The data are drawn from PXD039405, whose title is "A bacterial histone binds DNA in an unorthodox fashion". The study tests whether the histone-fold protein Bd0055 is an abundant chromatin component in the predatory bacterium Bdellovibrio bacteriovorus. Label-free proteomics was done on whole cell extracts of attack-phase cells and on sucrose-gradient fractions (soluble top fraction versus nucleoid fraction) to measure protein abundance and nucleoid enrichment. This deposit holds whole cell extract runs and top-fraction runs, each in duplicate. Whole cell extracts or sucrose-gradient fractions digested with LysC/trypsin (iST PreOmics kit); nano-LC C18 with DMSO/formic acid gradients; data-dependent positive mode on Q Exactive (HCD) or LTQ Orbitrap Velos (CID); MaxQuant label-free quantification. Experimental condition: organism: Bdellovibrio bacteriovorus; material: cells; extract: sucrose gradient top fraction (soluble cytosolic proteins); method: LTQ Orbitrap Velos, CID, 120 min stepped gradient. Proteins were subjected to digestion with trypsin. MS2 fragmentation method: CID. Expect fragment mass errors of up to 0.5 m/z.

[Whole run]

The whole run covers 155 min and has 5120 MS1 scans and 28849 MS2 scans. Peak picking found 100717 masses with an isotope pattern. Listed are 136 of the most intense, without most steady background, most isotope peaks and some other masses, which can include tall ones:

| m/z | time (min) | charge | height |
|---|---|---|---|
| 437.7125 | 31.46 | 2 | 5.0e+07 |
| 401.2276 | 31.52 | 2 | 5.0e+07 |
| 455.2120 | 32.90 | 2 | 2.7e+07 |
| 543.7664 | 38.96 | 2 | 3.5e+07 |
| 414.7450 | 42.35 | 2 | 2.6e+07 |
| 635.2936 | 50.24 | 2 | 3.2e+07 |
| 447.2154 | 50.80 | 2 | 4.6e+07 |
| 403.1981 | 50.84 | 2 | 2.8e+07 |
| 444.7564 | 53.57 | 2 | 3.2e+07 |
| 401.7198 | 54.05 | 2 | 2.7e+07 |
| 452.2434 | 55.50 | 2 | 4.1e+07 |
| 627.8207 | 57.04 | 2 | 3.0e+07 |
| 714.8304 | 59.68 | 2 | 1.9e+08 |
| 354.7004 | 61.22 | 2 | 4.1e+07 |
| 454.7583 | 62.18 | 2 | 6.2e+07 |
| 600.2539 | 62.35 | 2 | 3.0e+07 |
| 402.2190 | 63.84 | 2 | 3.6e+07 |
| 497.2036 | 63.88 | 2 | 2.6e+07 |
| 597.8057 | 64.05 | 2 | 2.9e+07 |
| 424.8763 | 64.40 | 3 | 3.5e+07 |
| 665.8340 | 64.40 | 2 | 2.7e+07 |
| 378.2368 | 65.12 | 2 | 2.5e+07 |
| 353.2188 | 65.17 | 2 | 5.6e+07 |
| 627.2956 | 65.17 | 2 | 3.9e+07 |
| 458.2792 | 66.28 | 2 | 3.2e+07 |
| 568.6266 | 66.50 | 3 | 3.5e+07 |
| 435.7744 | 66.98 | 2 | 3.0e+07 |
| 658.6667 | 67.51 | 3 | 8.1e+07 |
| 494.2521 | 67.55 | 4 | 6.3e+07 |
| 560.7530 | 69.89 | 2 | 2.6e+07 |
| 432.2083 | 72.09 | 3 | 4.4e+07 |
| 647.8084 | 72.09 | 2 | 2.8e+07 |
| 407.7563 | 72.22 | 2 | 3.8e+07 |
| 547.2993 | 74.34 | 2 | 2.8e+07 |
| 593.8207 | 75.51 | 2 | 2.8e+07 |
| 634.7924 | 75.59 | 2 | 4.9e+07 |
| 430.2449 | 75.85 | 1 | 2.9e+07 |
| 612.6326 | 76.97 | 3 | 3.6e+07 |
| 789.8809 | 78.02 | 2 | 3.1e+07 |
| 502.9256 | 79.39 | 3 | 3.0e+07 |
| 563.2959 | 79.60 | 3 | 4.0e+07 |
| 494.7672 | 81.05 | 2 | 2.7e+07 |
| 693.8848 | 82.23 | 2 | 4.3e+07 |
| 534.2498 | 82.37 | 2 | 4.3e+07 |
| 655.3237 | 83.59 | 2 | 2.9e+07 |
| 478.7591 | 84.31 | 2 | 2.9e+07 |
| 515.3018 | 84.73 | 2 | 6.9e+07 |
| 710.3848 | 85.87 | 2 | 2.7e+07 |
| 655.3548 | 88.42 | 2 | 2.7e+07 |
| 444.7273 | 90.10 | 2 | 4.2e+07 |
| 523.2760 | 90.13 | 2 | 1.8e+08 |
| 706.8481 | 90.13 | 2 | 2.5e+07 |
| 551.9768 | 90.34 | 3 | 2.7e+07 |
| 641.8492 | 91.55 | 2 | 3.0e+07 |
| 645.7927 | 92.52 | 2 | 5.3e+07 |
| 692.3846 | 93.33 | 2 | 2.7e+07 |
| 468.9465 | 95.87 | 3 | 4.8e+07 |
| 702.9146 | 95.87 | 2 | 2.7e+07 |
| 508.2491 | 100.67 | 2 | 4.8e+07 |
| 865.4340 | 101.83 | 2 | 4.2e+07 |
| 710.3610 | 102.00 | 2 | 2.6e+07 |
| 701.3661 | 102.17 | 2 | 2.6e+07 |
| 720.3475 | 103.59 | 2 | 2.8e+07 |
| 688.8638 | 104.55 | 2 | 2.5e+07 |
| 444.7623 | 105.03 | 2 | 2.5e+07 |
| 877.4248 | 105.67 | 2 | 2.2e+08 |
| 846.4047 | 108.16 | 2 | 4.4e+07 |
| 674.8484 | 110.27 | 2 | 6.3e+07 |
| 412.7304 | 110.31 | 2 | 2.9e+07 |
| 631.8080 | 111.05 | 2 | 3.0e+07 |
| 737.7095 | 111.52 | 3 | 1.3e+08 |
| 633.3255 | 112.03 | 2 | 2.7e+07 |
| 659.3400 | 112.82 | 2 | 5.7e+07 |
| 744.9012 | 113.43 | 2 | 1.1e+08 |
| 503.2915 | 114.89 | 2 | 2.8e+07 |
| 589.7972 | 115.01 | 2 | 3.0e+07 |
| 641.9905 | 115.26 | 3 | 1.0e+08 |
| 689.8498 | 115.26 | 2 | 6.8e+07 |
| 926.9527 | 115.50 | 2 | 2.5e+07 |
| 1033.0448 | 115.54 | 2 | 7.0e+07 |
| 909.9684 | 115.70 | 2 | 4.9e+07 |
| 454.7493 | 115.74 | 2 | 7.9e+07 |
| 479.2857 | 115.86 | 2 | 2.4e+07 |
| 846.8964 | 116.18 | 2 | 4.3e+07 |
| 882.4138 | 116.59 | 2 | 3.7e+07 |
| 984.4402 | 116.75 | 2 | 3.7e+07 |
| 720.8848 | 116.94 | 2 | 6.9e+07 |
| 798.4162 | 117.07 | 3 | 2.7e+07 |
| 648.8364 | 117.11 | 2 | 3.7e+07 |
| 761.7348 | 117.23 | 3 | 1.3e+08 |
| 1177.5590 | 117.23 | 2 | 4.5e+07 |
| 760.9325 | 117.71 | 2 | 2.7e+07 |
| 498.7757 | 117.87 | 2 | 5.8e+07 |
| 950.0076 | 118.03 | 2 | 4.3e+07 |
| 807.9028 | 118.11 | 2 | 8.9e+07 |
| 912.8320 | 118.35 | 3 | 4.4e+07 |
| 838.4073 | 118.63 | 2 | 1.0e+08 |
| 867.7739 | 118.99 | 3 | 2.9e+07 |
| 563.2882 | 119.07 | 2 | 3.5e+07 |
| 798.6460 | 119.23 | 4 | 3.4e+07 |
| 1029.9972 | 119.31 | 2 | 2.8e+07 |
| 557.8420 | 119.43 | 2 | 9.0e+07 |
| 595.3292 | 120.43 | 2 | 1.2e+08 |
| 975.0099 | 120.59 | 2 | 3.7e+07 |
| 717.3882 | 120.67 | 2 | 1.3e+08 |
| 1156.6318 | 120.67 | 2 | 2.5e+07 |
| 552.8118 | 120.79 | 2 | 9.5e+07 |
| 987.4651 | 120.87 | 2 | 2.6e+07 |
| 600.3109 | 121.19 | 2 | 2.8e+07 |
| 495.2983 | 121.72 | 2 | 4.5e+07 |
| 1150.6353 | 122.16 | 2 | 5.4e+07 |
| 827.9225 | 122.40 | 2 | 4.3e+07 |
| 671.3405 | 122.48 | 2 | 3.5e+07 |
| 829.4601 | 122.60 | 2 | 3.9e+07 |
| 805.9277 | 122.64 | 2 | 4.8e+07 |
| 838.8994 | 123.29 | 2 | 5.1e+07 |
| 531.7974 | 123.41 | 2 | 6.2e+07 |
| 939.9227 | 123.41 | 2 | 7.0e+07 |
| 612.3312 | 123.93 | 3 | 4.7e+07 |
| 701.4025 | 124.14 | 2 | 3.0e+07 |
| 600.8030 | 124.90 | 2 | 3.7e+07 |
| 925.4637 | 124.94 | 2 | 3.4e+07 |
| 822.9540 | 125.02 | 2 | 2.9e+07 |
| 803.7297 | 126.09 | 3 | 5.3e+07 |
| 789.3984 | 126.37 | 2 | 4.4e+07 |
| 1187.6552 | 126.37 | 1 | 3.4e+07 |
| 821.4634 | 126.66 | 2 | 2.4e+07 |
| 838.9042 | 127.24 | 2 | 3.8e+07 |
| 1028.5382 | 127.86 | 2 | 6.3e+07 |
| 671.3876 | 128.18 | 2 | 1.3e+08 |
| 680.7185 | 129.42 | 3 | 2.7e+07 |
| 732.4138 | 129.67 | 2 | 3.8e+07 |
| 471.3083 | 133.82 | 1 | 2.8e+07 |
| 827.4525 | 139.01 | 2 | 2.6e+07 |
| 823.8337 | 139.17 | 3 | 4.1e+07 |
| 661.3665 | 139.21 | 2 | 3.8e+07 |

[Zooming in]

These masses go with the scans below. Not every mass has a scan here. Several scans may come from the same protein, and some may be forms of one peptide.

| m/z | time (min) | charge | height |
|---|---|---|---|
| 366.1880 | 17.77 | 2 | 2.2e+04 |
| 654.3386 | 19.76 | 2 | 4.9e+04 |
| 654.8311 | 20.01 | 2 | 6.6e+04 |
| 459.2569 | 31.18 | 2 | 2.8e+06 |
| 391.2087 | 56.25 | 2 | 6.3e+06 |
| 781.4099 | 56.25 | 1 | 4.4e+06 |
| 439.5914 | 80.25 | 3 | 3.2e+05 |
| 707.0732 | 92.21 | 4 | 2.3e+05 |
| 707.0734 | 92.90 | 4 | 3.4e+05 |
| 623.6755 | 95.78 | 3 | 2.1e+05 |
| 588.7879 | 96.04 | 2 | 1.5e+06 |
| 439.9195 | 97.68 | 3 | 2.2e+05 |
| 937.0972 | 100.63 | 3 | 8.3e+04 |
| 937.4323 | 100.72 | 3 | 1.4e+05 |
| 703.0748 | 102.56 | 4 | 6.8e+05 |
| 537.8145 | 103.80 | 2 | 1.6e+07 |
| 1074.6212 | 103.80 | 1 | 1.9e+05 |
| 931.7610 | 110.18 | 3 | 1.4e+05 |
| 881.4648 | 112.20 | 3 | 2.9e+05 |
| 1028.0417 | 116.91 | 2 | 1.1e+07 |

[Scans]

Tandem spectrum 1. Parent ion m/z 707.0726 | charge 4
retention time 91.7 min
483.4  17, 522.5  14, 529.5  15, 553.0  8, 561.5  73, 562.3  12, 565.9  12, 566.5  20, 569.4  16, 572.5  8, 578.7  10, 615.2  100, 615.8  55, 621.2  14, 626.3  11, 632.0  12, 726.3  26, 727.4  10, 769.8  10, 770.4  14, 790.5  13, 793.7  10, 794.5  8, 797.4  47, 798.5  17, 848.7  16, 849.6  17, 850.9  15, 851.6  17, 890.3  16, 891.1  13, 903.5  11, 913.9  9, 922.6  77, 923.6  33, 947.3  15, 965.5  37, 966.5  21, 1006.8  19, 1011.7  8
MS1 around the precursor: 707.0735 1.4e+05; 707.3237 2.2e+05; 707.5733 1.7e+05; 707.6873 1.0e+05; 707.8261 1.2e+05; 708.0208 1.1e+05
Interpretation: QM(+15.99)DQWVELNRHEMM(+15.99)PAVEASTYK
Conf.: 0.40
Competing matches: QM(+15.99)DQWVELNRHEM(+15.99)MPAVEASTYK - 0.35; QMDQWVELNRHEM(+15.99)M(+15.99)PAVEASTYK - 0.10
Protein: Uncharacterized protein (Bd2058, Q6MLF3)
Annotation (best match): y7 797.4 | y9 965.5 | y9 iso1 966.5 | y7 iso1 798.5 | y9 2+ 483.4 | y5 569.4 | y16 2+ 947.3 | b14 3+ 621.2 | y16 3+ 632.0 | y17 2+ 1011.7

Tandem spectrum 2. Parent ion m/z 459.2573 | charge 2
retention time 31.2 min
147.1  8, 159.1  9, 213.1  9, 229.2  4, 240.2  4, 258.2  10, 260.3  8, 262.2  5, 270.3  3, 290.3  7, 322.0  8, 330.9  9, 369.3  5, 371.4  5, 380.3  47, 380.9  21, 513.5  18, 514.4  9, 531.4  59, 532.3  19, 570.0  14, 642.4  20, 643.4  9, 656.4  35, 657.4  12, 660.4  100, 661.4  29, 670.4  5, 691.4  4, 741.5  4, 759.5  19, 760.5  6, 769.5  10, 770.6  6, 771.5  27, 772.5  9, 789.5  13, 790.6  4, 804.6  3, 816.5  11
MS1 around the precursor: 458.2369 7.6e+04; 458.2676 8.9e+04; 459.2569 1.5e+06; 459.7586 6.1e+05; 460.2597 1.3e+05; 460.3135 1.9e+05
Interpretation: TGVELRDK
Conf.: 0.99
Protein: Lipid/polyisoprenoid-binding YceI-like domain-containing protein (Bd2527, Q6MK83)
Annotation: y5 660.4 | y4 531.4 | y6 2+ 380.3 | b6 656.4 | y5 iso1 661.4 | b7 771.5 | y5-H2O 642.4 | y6 759.5 | y4 iso1 532.3 | y4-H2O 513.5 | b6 iso1 657.4 | y7 816.5 | b3 258.2 | b7 iso1 772.5 | y5 2+ 330.9 | b2 159.1 | y5-H2O 2+ 322.0 | y1 147.1 | y6 iso1 760.5 | y6-H2O 2+ 371.4 | y2 262.2 | b4-H2O 369.3 | y6-H2O 741.5 | b3-H2O 240.2

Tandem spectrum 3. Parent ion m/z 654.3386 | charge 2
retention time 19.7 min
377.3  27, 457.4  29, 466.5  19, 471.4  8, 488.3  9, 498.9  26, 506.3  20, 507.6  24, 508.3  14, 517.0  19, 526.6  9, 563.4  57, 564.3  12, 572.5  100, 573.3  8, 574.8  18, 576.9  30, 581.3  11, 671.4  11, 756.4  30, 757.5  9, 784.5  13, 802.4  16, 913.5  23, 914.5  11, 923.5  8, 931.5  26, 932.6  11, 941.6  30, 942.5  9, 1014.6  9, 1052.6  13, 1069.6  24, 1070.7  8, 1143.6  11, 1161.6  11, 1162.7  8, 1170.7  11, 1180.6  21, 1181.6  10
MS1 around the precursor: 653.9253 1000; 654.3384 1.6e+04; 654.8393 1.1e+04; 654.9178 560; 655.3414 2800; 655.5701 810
Interpretation: HTQK(+57.02)HLETEK
Conf.: 0.75
Protein: Lipid/polyisoprenoid-binding YceI-like domain-containing protein (Bd2527, Q6MK83), if the peptide is right
Annotation: b9-H2O 2+ 572.5 | y7 941.6 | y6 756.4 | y3 377.3 | b7 931.5 | y8 1069.6 | b7-H2O 913.5 | y4 506.3 | b8 2+ 517.0 | b7 2+ 466.5 | b6 802.4 | b6-H2O 784.5 | y8-NH3 1052.6 | b9-H2O 1143.6 | b7 iso1 932.6 | b5-H2O 671.4 | b9 1161.6 | y9 1170.7 | y4-H2O 488.3 | y6 iso1 757.5 | b8-H2O 1014.6 | y7 iso1 942.5 | y7-H2O 923.5 | y8 iso1 1070.7 | b9 iso1 1162.7 | y7 2+ 471.4

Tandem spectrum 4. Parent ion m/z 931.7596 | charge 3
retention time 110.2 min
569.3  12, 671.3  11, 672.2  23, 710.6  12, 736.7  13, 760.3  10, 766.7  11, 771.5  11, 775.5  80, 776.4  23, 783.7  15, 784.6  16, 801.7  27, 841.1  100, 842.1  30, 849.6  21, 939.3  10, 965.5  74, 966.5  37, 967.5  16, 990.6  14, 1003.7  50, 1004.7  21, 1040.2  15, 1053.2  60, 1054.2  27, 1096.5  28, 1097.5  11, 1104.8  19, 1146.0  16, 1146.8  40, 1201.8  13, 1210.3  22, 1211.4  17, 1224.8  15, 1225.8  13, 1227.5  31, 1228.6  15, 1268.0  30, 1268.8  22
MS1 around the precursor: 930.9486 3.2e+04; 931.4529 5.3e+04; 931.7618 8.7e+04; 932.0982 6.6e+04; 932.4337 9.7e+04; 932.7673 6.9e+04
Interpretation: QMDQWVELNRHEMMPAVEASTYK
Conf.: 0.90
Protein: Uncharacterized protein (Bd2058, Q6MLF3)
Annotation: y9 965.5 | y18 2+ 1053.2 | y17 2+ 1003.7 | y9 iso1 966.5 | y11 1227.5 | y21 2+ 1268.0 | y10 1096.5 | b5-NH3 672.2 | y20 2+ 1210.3 | b13 2+ 849.6 | y19 2+ 1146.0 | y11 iso1 1228.6 | y5 569.3 | y10 iso1 1097.5 | b5-H2O 671.3 | y16 2+ 939.3

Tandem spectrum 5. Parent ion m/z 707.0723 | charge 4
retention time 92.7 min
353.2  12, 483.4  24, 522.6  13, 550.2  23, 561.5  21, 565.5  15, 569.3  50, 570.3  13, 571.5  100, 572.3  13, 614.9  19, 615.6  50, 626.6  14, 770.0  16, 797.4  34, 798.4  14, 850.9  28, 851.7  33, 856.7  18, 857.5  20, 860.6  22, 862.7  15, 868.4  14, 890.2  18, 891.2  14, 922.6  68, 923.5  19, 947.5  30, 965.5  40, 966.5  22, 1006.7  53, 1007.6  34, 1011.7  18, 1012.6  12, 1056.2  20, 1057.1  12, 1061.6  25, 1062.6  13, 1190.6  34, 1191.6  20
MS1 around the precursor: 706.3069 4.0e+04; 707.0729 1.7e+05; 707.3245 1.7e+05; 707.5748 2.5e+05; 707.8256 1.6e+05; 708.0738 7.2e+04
Interpretation: QM(+15.99)DQWVELNRHEMM(+15.99)PAVEASTYK
Conf.: 0.60
Competing matches: QM(+15.99)DQWVELNRHEM(+15.99)MPAVEASTYK - 0.25; QMDQWVELNRHEM(+15.99)M(+15.99)PAVEASTYK - 0.05
Protein: Uncharacterized protein (Bd2058, Q6MLF3)
Annotation (best match): y5 569.3 | y9 965.5 | y7 797.4 | y21 3+ 850.9 | y9 2+ 483.4 | y9 iso1 966.5 | b13 2+ 857.5 | y17 2+ 1011.7 | y15 2+ 890.2 | y19 3+ 770.0 | y8 868.4 | y7 iso1 798.4 | y5 iso1 570.3

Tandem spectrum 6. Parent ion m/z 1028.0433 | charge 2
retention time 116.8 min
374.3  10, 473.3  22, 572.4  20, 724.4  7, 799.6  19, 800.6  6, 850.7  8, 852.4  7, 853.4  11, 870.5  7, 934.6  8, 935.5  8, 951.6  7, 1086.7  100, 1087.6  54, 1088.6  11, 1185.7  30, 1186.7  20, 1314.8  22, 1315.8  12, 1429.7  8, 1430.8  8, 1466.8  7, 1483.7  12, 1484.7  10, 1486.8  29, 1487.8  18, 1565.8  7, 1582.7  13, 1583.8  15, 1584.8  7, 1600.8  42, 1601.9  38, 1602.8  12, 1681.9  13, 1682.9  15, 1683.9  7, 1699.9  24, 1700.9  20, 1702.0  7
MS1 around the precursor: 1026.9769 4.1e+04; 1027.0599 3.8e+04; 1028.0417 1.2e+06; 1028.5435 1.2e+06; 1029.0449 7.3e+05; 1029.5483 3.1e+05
Interpretation: GQAVVNGDEVSAENIVVNLK
Conf.: 0.99
Protein: Lipid/polyisoprenoid-binding YceI-like domain-containing protein (Bd2527, Q6MK83)
Annotation: y10 1086.7 | y10 iso1 1087.6 | y15 1600.8 | y15 iso1 1601.9 | y11 1185.7 | y14 1486.8 | y16 1699.9 | y12 1314.8 | y4 473.3 | y5 572.4 | y16 iso1 1700.9 | y11 iso1 1186.7 | y7 799.6 | y14 iso1 1487.8 | y15-NH3 1583.8 | y16-NH3 1682.9 | b16 1582.7 | b17 1681.9 | b15 1483.7 | y12 iso1 1315.8 | b9-NH3 853.4 | b15 iso1 1484.7 | y3 374.3 | y13 iso1 1430.8 | y16 2+ 850.7 | y13 1429.7 | b16-NH3 1565.8 | y15-NH3 iso1 1584.8 | b15-NH3 1466.8 | b9 870.5 | b8-NH3 724.4 | y16-NH3 iso1 1683.9 | b10-H2O 951.6 | b9-H2O 852.4 | y7 iso1 800.6

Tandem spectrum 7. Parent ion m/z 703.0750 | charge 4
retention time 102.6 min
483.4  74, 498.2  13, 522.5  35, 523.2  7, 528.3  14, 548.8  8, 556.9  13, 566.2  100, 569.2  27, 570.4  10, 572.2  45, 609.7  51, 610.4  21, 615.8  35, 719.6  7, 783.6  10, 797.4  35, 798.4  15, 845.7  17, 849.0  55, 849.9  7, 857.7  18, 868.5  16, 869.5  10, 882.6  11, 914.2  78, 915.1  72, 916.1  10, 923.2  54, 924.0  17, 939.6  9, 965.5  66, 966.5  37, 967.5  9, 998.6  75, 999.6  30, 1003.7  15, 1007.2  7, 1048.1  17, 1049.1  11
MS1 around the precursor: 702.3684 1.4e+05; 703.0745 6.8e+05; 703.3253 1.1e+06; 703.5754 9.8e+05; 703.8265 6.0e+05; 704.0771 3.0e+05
Against scan 4, the neutral mass is about 16.01 Da heavier. Recurring here: that scan's y5, y9 and y17 2+. Moved by the same mass, divided by the ion's charge: scan 4's b13 2+ to 857.7.
Interpretation: QM(+15.99)DQWVELNRHEMMPAVEASTYK
Conf.: 0.70
Competing matches: QMDQWVELNRHEMM(+15.99)PAVEASTYK - 0.10; QMDQWVELNRHEM(+15.99)MPAVEASTYK - 0.10
Protein: Uncharacterized protein (Bd2058, Q6MLF3)
Annotation (best match): y9 2+ 483.4 | y9 965.5 | b14 2+ 923.2 | b13 3+ 572.2 | y9 iso1 966.5 | b14 3+ 615.8 | y7 797.4 | y5 569.2 | b13 2+ 857.7 | y21 3+ 845.7 | y8 868.5 | y17 2+ 1003.7 | y7 iso1 798.4 | b12 3+ 528.3 | y4 498.2 | y15 2+ 882.6 | y5 iso1 570.4 | y8 iso1 869.5 | y10 2+ 548.8 | b16 2+ 1007.2

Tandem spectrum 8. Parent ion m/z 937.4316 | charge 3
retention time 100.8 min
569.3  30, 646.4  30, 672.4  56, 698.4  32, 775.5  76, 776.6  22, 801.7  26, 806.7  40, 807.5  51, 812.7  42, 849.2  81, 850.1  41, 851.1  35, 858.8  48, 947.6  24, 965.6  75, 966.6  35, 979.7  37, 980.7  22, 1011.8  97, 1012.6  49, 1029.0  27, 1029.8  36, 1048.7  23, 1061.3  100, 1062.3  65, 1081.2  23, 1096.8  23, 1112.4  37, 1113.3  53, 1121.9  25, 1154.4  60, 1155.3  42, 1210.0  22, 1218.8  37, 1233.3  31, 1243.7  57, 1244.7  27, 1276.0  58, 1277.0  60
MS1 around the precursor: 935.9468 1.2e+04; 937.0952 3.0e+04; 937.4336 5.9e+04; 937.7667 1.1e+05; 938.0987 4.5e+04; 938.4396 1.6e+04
Interpretation: QMDQWVELN(+0.98)RHEMM(+15.99)PAVEASTYK
Conf.: 0.45
Competing matches: QMDQWVELNRHEMM(+15.99)PAVEASTYK as its M+1 isotope - 0.20; QMDQWVELN(+0.98)RHEM(+15.99)MPAVEASTYK - 0.15
Protein: Uncharacterized protein (Bd2058, Q6MLF3), if the peptide is right
Annotation (best match): y9 965.6 | y21 2+ 1276.0 | y11 1243.7 | y10 1112.4 | y20 2+ 1218.8 | y9 iso1 966.6 | y6 698.4 | y5 569.3 | y11 iso1 1244.7 | b18 2+ 1121.9 | y16 2+ or y9-H2O 947.6 | y20-H2O 2+ or y20-NH3 2+ 1210.0

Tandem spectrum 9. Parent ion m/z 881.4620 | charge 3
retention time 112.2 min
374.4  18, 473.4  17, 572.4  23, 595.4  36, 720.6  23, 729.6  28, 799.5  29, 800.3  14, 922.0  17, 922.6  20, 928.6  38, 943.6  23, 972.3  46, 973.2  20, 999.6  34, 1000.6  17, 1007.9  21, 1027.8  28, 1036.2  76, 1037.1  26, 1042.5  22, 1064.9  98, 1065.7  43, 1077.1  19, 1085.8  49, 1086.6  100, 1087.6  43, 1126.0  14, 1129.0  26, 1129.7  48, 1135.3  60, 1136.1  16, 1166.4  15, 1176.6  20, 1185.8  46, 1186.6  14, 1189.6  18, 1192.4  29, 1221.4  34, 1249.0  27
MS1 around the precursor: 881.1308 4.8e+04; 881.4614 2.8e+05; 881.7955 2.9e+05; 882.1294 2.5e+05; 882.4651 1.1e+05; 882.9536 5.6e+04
Relative to scan 6, the neutral mass is about 587.29 Da heavier. Recurring here: scan 6's y3, y4, y5, y7, y10 and y11.
Interpretation: TSDVK(+57.02)GQAVVNGDEVSAENIVVNLK
Conf.: 0.65
Competing matches: TSD(+57.02)VKGQAVVNGDEVSAENIVVNLK - 0.05
Protein: Lipid/polyisoprenoid-binding YceI-like domain-containing protein (Bd2527, Q6MK83), if the peptide is right
Annotation (best match): y10 1086.6 | b20 2+ 1036.2 | b22 2+ 1135.3 | b21 2+ 1085.8 | y11 1185.8 | y10 iso1 1087.6 | y8 928.6 | y9 999.6 | y7 799.5 | b23 2+ 1192.4 | b14 2+ 729.6 | b24 2+ 1249.0 | b9 943.6 | y5 572.4 | b10 1042.5 | b18 2+ 922.6 | y3 374.4 | y9 iso1 1000.6 | y4 473.4 | y7 iso1 800.3 | y11 iso1 1186.6

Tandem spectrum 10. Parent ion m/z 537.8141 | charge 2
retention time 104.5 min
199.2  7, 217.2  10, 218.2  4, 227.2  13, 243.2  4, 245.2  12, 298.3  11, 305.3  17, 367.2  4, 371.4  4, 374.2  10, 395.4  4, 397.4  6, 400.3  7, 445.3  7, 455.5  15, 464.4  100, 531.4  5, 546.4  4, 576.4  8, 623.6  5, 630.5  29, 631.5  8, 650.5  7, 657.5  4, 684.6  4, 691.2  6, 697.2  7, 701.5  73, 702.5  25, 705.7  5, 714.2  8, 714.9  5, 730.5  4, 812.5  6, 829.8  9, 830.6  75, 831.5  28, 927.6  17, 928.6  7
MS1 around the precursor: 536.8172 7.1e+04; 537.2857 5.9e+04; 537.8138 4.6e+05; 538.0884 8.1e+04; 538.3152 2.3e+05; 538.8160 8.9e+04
Interpretation: FPEAVLLSAK
Conf.: 0.99
Protein: Lipid/polyisoprenoid-binding YceI-like domain-containing protein (Bd2527, Q6MK83)
Annotation: y9 2+ 464.4 | y8 830.6 | y7 701.5 | y6 630.5 | y8 iso1 831.5 | y7 iso1 702.5 | y3 305.3 | y9 927.6 | y9-H2O 2+ 455.5 | b2-H2O 227.2 | b2 245.2 | a2 217.2 | b3 374.2 | y6 iso1 631.5 | b9 928.6 | y4-H2O 400.3 | b4 445.3 | y8-H2O 812.5 | y5 531.4 | y2 218.2 | b6 657.5

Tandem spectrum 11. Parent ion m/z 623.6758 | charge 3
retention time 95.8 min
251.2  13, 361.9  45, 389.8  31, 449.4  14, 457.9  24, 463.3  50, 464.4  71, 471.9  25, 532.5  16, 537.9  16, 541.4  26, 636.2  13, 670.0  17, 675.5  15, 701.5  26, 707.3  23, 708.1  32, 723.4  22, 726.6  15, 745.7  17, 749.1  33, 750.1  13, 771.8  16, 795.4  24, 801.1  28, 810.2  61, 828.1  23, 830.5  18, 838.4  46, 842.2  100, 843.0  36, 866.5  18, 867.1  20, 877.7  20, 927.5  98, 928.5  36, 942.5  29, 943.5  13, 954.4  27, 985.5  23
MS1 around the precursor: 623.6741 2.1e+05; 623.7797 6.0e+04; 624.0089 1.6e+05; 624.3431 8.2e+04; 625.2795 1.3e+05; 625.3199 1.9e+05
Against scan 10, the neutral mass is about 794.39 Da heavier. The peaks in common include that scan's y7, y8, y9 and y9 2+.
Interpretation: HLETEK(+57.02)FPEAVLLSAK
Conf.: 0.70
Competing matches: HLETE(+57.02)KFPEAVLLSAK - 0.05
Protein: Lipid/polyisoprenoid-binding YceI-like domain-containing protein (Bd2527, Q6MK83), if the peptide is right
Annotation (best match): y9 927.5 | y9 2+ 464.4 | y14 2+ 810.2 | y9 iso1 928.5 | b7 942.5 | y14-H2O 2+ 801.1 | y7 701.5 | b7 2+ 471.9 | b6 795.4 | y8 830.5 | y15 2+ 866.5 | b11 2+ 670.0 | y13 2+ 745.7 | y10 2+ 537.9 | b12 2+ 726.6 | b7 iso1 943.5 | b2 251.2

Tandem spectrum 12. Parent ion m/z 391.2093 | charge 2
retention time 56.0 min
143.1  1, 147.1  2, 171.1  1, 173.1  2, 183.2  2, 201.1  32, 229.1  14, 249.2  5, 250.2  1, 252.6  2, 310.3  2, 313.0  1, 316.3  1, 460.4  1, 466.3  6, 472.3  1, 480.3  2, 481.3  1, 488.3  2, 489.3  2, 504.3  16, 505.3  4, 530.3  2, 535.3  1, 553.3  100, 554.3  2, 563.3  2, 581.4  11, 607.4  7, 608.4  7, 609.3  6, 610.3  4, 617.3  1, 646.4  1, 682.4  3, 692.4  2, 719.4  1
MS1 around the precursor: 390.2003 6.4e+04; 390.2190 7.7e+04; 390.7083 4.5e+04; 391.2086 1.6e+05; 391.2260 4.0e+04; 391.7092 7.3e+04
Interpretation: DISGVYK
Conf.: 0.85
Protein: Lipid/polyisoprenoid-binding YceI-like domain-containing protein (Bd2527, Q6MK83)
Annotation: y5 553.3 | a2 201.1 | b2 229.1 | a6 607.4 | y4 466.3 | y5 iso1 554.3

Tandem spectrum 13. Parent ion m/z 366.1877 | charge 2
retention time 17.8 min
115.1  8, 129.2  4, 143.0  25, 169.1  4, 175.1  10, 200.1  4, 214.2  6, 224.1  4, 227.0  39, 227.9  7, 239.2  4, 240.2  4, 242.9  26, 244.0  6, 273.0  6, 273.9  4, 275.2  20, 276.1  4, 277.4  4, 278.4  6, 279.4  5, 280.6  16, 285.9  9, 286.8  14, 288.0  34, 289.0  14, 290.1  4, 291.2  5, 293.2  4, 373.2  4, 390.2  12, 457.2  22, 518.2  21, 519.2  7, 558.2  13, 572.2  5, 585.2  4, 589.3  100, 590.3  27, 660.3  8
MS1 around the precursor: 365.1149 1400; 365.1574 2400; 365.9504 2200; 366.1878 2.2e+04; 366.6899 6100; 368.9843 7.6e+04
Interpretation: AAAQDQK
Conf.: 0.99
Protein: Uncharacterized protein (Bd2058, Q6MLF3)
Annotation: y5 589.3 | y5 iso1 590.3 | b2 143.0 | b5 457.2 | y4 518.2 | y2 275.2 | y3 390.2 | a2 115.1 | y6 660.3 | y4 iso1 519.2 | b3 214.2 | y5-NH3 572.2 | y3-NH3 373.2 | b6 585.2

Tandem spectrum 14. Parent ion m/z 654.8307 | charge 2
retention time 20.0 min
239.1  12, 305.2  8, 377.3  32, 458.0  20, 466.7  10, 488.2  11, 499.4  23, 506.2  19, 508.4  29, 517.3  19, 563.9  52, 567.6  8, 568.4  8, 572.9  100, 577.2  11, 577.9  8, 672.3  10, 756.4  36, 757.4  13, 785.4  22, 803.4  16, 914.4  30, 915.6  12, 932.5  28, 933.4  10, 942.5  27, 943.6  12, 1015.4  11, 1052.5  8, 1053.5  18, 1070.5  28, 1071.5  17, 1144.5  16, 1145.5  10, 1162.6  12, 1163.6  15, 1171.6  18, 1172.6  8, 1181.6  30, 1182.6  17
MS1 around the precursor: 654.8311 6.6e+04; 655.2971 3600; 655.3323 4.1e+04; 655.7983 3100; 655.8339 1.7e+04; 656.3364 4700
Interpretation: HTQK(+58.01)HLETEK
Conf.: 0.75
Protein: Lipid/polyisoprenoid-binding YceI-like domain-containing protein (Bd2527, Q6MK83), if the peptide is right
Annotation: b9-H2O 2+ 572.9 | y6 756.4 | y3 377.3 | b7-H2O 914.4 | y8 1070.5 | b7 932.5 | y7 942.5 | b6-H2O 785.4 | b8 2+ 517.3 | y4 506.2 | y8-NH3 1053.5 | y9 1171.6 | y8 iso1 1071.5 | b6 803.4 | b9-H2O 1144.5 | y6 iso1 757.4 | b7-H2O iso1 915.6 | b9 1162.6 | b2 239.1 | y7 iso1 943.6 | y4-H2O 488.2 | b8-H2O 1015.4 | b5-H2O 672.3 | b7 iso1 933.4 | b7 2+ 466.7 | y9 iso1 1172.6 | y8-H2O 1052.5

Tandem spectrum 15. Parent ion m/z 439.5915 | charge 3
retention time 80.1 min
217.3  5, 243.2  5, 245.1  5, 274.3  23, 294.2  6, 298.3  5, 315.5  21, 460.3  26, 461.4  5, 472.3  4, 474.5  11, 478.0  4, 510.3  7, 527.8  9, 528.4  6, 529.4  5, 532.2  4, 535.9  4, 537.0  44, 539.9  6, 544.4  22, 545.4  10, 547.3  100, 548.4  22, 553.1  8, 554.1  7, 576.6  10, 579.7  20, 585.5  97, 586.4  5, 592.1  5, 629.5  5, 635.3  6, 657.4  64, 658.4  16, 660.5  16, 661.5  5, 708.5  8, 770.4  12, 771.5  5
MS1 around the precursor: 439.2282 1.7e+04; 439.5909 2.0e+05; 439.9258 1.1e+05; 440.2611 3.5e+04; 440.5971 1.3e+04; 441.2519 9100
Compared with scan 10, this peptide measures about 242.14 Da heavier. Shared peaks include that scan's b2 and b6. Moved by the same mass, divided by the ion's charge: scan 10's y2 to 460.3 (y4 here), y3 to 547.3 (y5 here), y9 2+ to 585.5 (y11 2+ here).
Interpretation: FPEAVLLSAK(+57.02)GK
Conf.: 0.50
Competing matches: FPEAVLLSAKGK(+57.02) - 0.20
Protein: Lipid/polyisoprenoid-binding YceI-like domain-containing protein (Bd2527, Q6MK83), if the peptide is right
Annotation (best match): y5 547.3 | y11 2+ 585.5 | b6 657.4 | y10 2+ 537.0 | y4 460.3 | y5 2+ 274.3 | y5 iso1 548.4 | b5 544.4 | y9 3+ 315.5 | y6 660.5 | b6 iso1 658.4 | b7 770.4 | b5 iso1 545.4 | y11-H2O 2+ 576.6 | b7 iso1 771.5 | b2 245.1 | y4 iso1 461.4 | y6 iso1 661.5 | a2 217.3 | y9 2+ 472.3

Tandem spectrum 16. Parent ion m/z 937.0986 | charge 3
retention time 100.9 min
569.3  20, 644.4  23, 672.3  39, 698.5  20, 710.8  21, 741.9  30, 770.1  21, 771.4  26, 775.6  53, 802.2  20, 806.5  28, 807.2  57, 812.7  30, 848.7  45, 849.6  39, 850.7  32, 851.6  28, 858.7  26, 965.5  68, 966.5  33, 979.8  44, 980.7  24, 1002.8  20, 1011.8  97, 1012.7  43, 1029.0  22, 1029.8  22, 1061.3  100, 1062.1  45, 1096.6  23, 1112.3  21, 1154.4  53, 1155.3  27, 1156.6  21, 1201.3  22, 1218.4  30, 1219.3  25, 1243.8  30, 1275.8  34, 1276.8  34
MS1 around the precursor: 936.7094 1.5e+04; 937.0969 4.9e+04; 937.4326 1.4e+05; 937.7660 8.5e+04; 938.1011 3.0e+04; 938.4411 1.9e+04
Relative to scan 4, the neutral mass is about 16.02 Da heavier. The peaks in common include that scan's y5 and y9. Shifted by that mass, divided by the ion's charge: that scan's y17 2+ to 1011.8, y18 2+ to 1061.3, y19 2+ to 1154.4, y20 2+ to 1218.4, y21 2+ to 1275.8.
Interpretation: QMDQWVELNRHEMM(+15.99)PAVEASTYK
Conf.: 0.65
Competing matches: QMDQWVELNRHEM(+15.99)MPAVEASTYK - 0.30
Protein: Uncharacterized protein (Bd2058, Q6MLF3)
Annotation (best match): y18 2+ 1061.3 | y17 2+ 1011.8 | y9 965.5 | y19 2+ 1154.4 | y21 2+ 1275.8 | y9 iso1 966.5 | y20 2+ 1218.4 | y20 3+ 812.7 | b6-NH3 or b19 3+ 771.4 | b18-H2O 2+ or y10 1112.3 | b19 2+ 1156.6 | y5 569.3 | y6 698.5

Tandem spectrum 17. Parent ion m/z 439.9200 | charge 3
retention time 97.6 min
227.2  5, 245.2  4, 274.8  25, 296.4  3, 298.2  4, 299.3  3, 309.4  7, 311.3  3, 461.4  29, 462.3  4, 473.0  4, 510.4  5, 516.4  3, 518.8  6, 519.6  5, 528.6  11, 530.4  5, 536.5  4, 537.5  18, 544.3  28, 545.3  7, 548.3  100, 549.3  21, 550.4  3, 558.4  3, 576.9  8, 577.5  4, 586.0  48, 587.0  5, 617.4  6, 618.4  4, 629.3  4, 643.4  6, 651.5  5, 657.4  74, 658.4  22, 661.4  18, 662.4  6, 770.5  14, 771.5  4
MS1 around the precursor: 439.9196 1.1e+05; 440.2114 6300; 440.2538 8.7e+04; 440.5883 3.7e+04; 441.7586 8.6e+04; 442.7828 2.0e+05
Compared with scan 10, the neutral mass is about 243.12 Da heavier. Shared peaks include that scan's b2 and b6. Shifted by that mass, divided by the ion's charge: scan 10's y2 to 461.4 (y4 here), y3 to 548.3 (y5 here), y9 2+ to 586.0 (y11 2+ here).
Interpretation: FPEAVLLSAK(+58.01)GK
Conf.: 0.60
Competing matches: FPEAVLLSAKGK(+58.01) - 0.10
Protein: Lipid/polyisoprenoid-binding YceI-like domain-containing protein (Bd2527, Q6MK83), if the peptide is right
Annotation (best match): y5 548.3 | b6 657.4 | y11 2+ 586.0 | y4 461.4 | b5 544.3 | y5 2+ 274.8 | b6 iso1 658.4 | y5 iso1 549.3 | y6 661.4 | y10 2+ 537.5 | b7 770.5 | y10-H2O 2+ 528.6 | y11-H2O 2+ 576.9 | b5 iso1 545.3 | y6-H2O 643.4 | y6 iso1 662.4 | y5-H2O 530.4 | b2-H2O 227.2 | b2 245.2 | y4 iso1 462.3 | y9 2+ 473.0 | b7 iso1 771.5

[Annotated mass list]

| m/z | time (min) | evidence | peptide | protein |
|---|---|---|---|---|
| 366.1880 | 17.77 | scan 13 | AAAQDQK | Uncharacterized protein (Q6MLF3) |
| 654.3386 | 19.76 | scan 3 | HTQK(+57.02)HLETEK (uncertain) | Lipid/polyisoprenoid-binding YceI-like domain-containing protein (Q6MK83), if the peptide is right |
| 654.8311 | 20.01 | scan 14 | HTQK(+58.01)HLETEK (uncertain) | Lipid/polyisoprenoid-binding YceI-like domain-containing protein (Q6MK83), if the peptide is right |
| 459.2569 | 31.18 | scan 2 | TGVELRDK | Lipid/polyisoprenoid-binding YceI-like domain-containing protein (Q6MK83) |
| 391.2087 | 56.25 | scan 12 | DISGVYK | Lipid/polyisoprenoid-binding YceI-like domain-containing protein (Q6MK83) |
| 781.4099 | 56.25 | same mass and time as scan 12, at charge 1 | DISGVYK | Lipid/polyisoprenoid-binding YceI-like domain-containing protein (Q6MK83) |
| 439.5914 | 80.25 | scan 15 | FPEAVLLSAK(+57.02)GK (uncertain) | Lipid/polyisoprenoid-binding YceI-like domain-containing protein (Q6MK83), if the peptide is right |
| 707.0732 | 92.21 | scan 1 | QM(+15.99)DQWVELNRHEMM(+15.99)PAVEASTYK (site uncertain) | Uncharacterized protein (Q6MLF3) |
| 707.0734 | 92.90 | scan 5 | QM(+15.99)DQWVELNRHEMM(+15.99)PAVEASTYK (site uncertain) | Uncharacterized protein (Q6MLF3) |
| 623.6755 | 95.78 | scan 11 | HLETEK(+57.02)FPEAVLLSAK (uncertain) | Lipid/polyisoprenoid-binding YceI-like domain-containing protein (Q6MK83), if the peptide is right |
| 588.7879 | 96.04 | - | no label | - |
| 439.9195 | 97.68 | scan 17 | FPEAVLLSAK(+58.01)GK (uncertain) | Lipid/polyisoprenoid-binding YceI-like domain-containing protein (Q6MK83), if the peptide is right |
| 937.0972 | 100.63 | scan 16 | QMDQWVELNRHEMM(+15.99)PAVEASTYK (site uncertain) | Uncharacterized protein (Q6MLF3) |
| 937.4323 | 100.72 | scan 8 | QMDQWVELN(+0.98)RHEMM(+15.99)PAVEASTYK (only a guess) | Uncharacterized protein (Q6MLF3), if the peptide is right |
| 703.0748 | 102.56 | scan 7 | QM(+15.99)DQWVELNRHEMMPAVEASTYK (site uncertain) | Uncharacterized protein (Q6MLF3) |
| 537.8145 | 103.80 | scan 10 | FPEAVLLSAK | Lipid/polyisoprenoid-binding YceI-like domain-containing protein (Q6MK83) |
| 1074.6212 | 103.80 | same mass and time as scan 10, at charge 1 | FPEAVLLSAK | Lipid/polyisoprenoid-binding YceI-like domain-containing protein (Q6MK83) |
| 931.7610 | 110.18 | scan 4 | QMDQWVELNRHEMMPAVEASTYK | Uncharacterized protein (Q6MLF3) |
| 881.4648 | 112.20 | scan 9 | TSDVK(+57.02)GQAVVNGDEVSAENIVVNLK (uncertain) | Lipid/polyisoprenoid-binding YceI-like domain-containing protein (Q6MK83), if the peptide is right |
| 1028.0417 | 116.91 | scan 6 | GQAVVNGDEVSAENIVVNLK | Lipid/polyisoprenoid-binding YceI-like domain-containing protein (Q6MK83) |

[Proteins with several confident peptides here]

- Scans 1, 4, 5, 7, 13 and 16: 2 peptides of Uncharacterized protein (Bd2058, Q6MLF3). These scans cover residues 44-50 and 87-109 of its 621 residues. Scan 8 may belong here too.
- Scans 2, 6, 10 and 12: 4 peptides of Lipid/polyisoprenoid-binding YceI-like domain-containing protein (Bd2527, Q6MK83). These scans cover residues 43-62, 66-73, 84-93 and 111-117 of its 159 residues. Scans 3, 9, 11, 14, 15 and 17 may belong here too.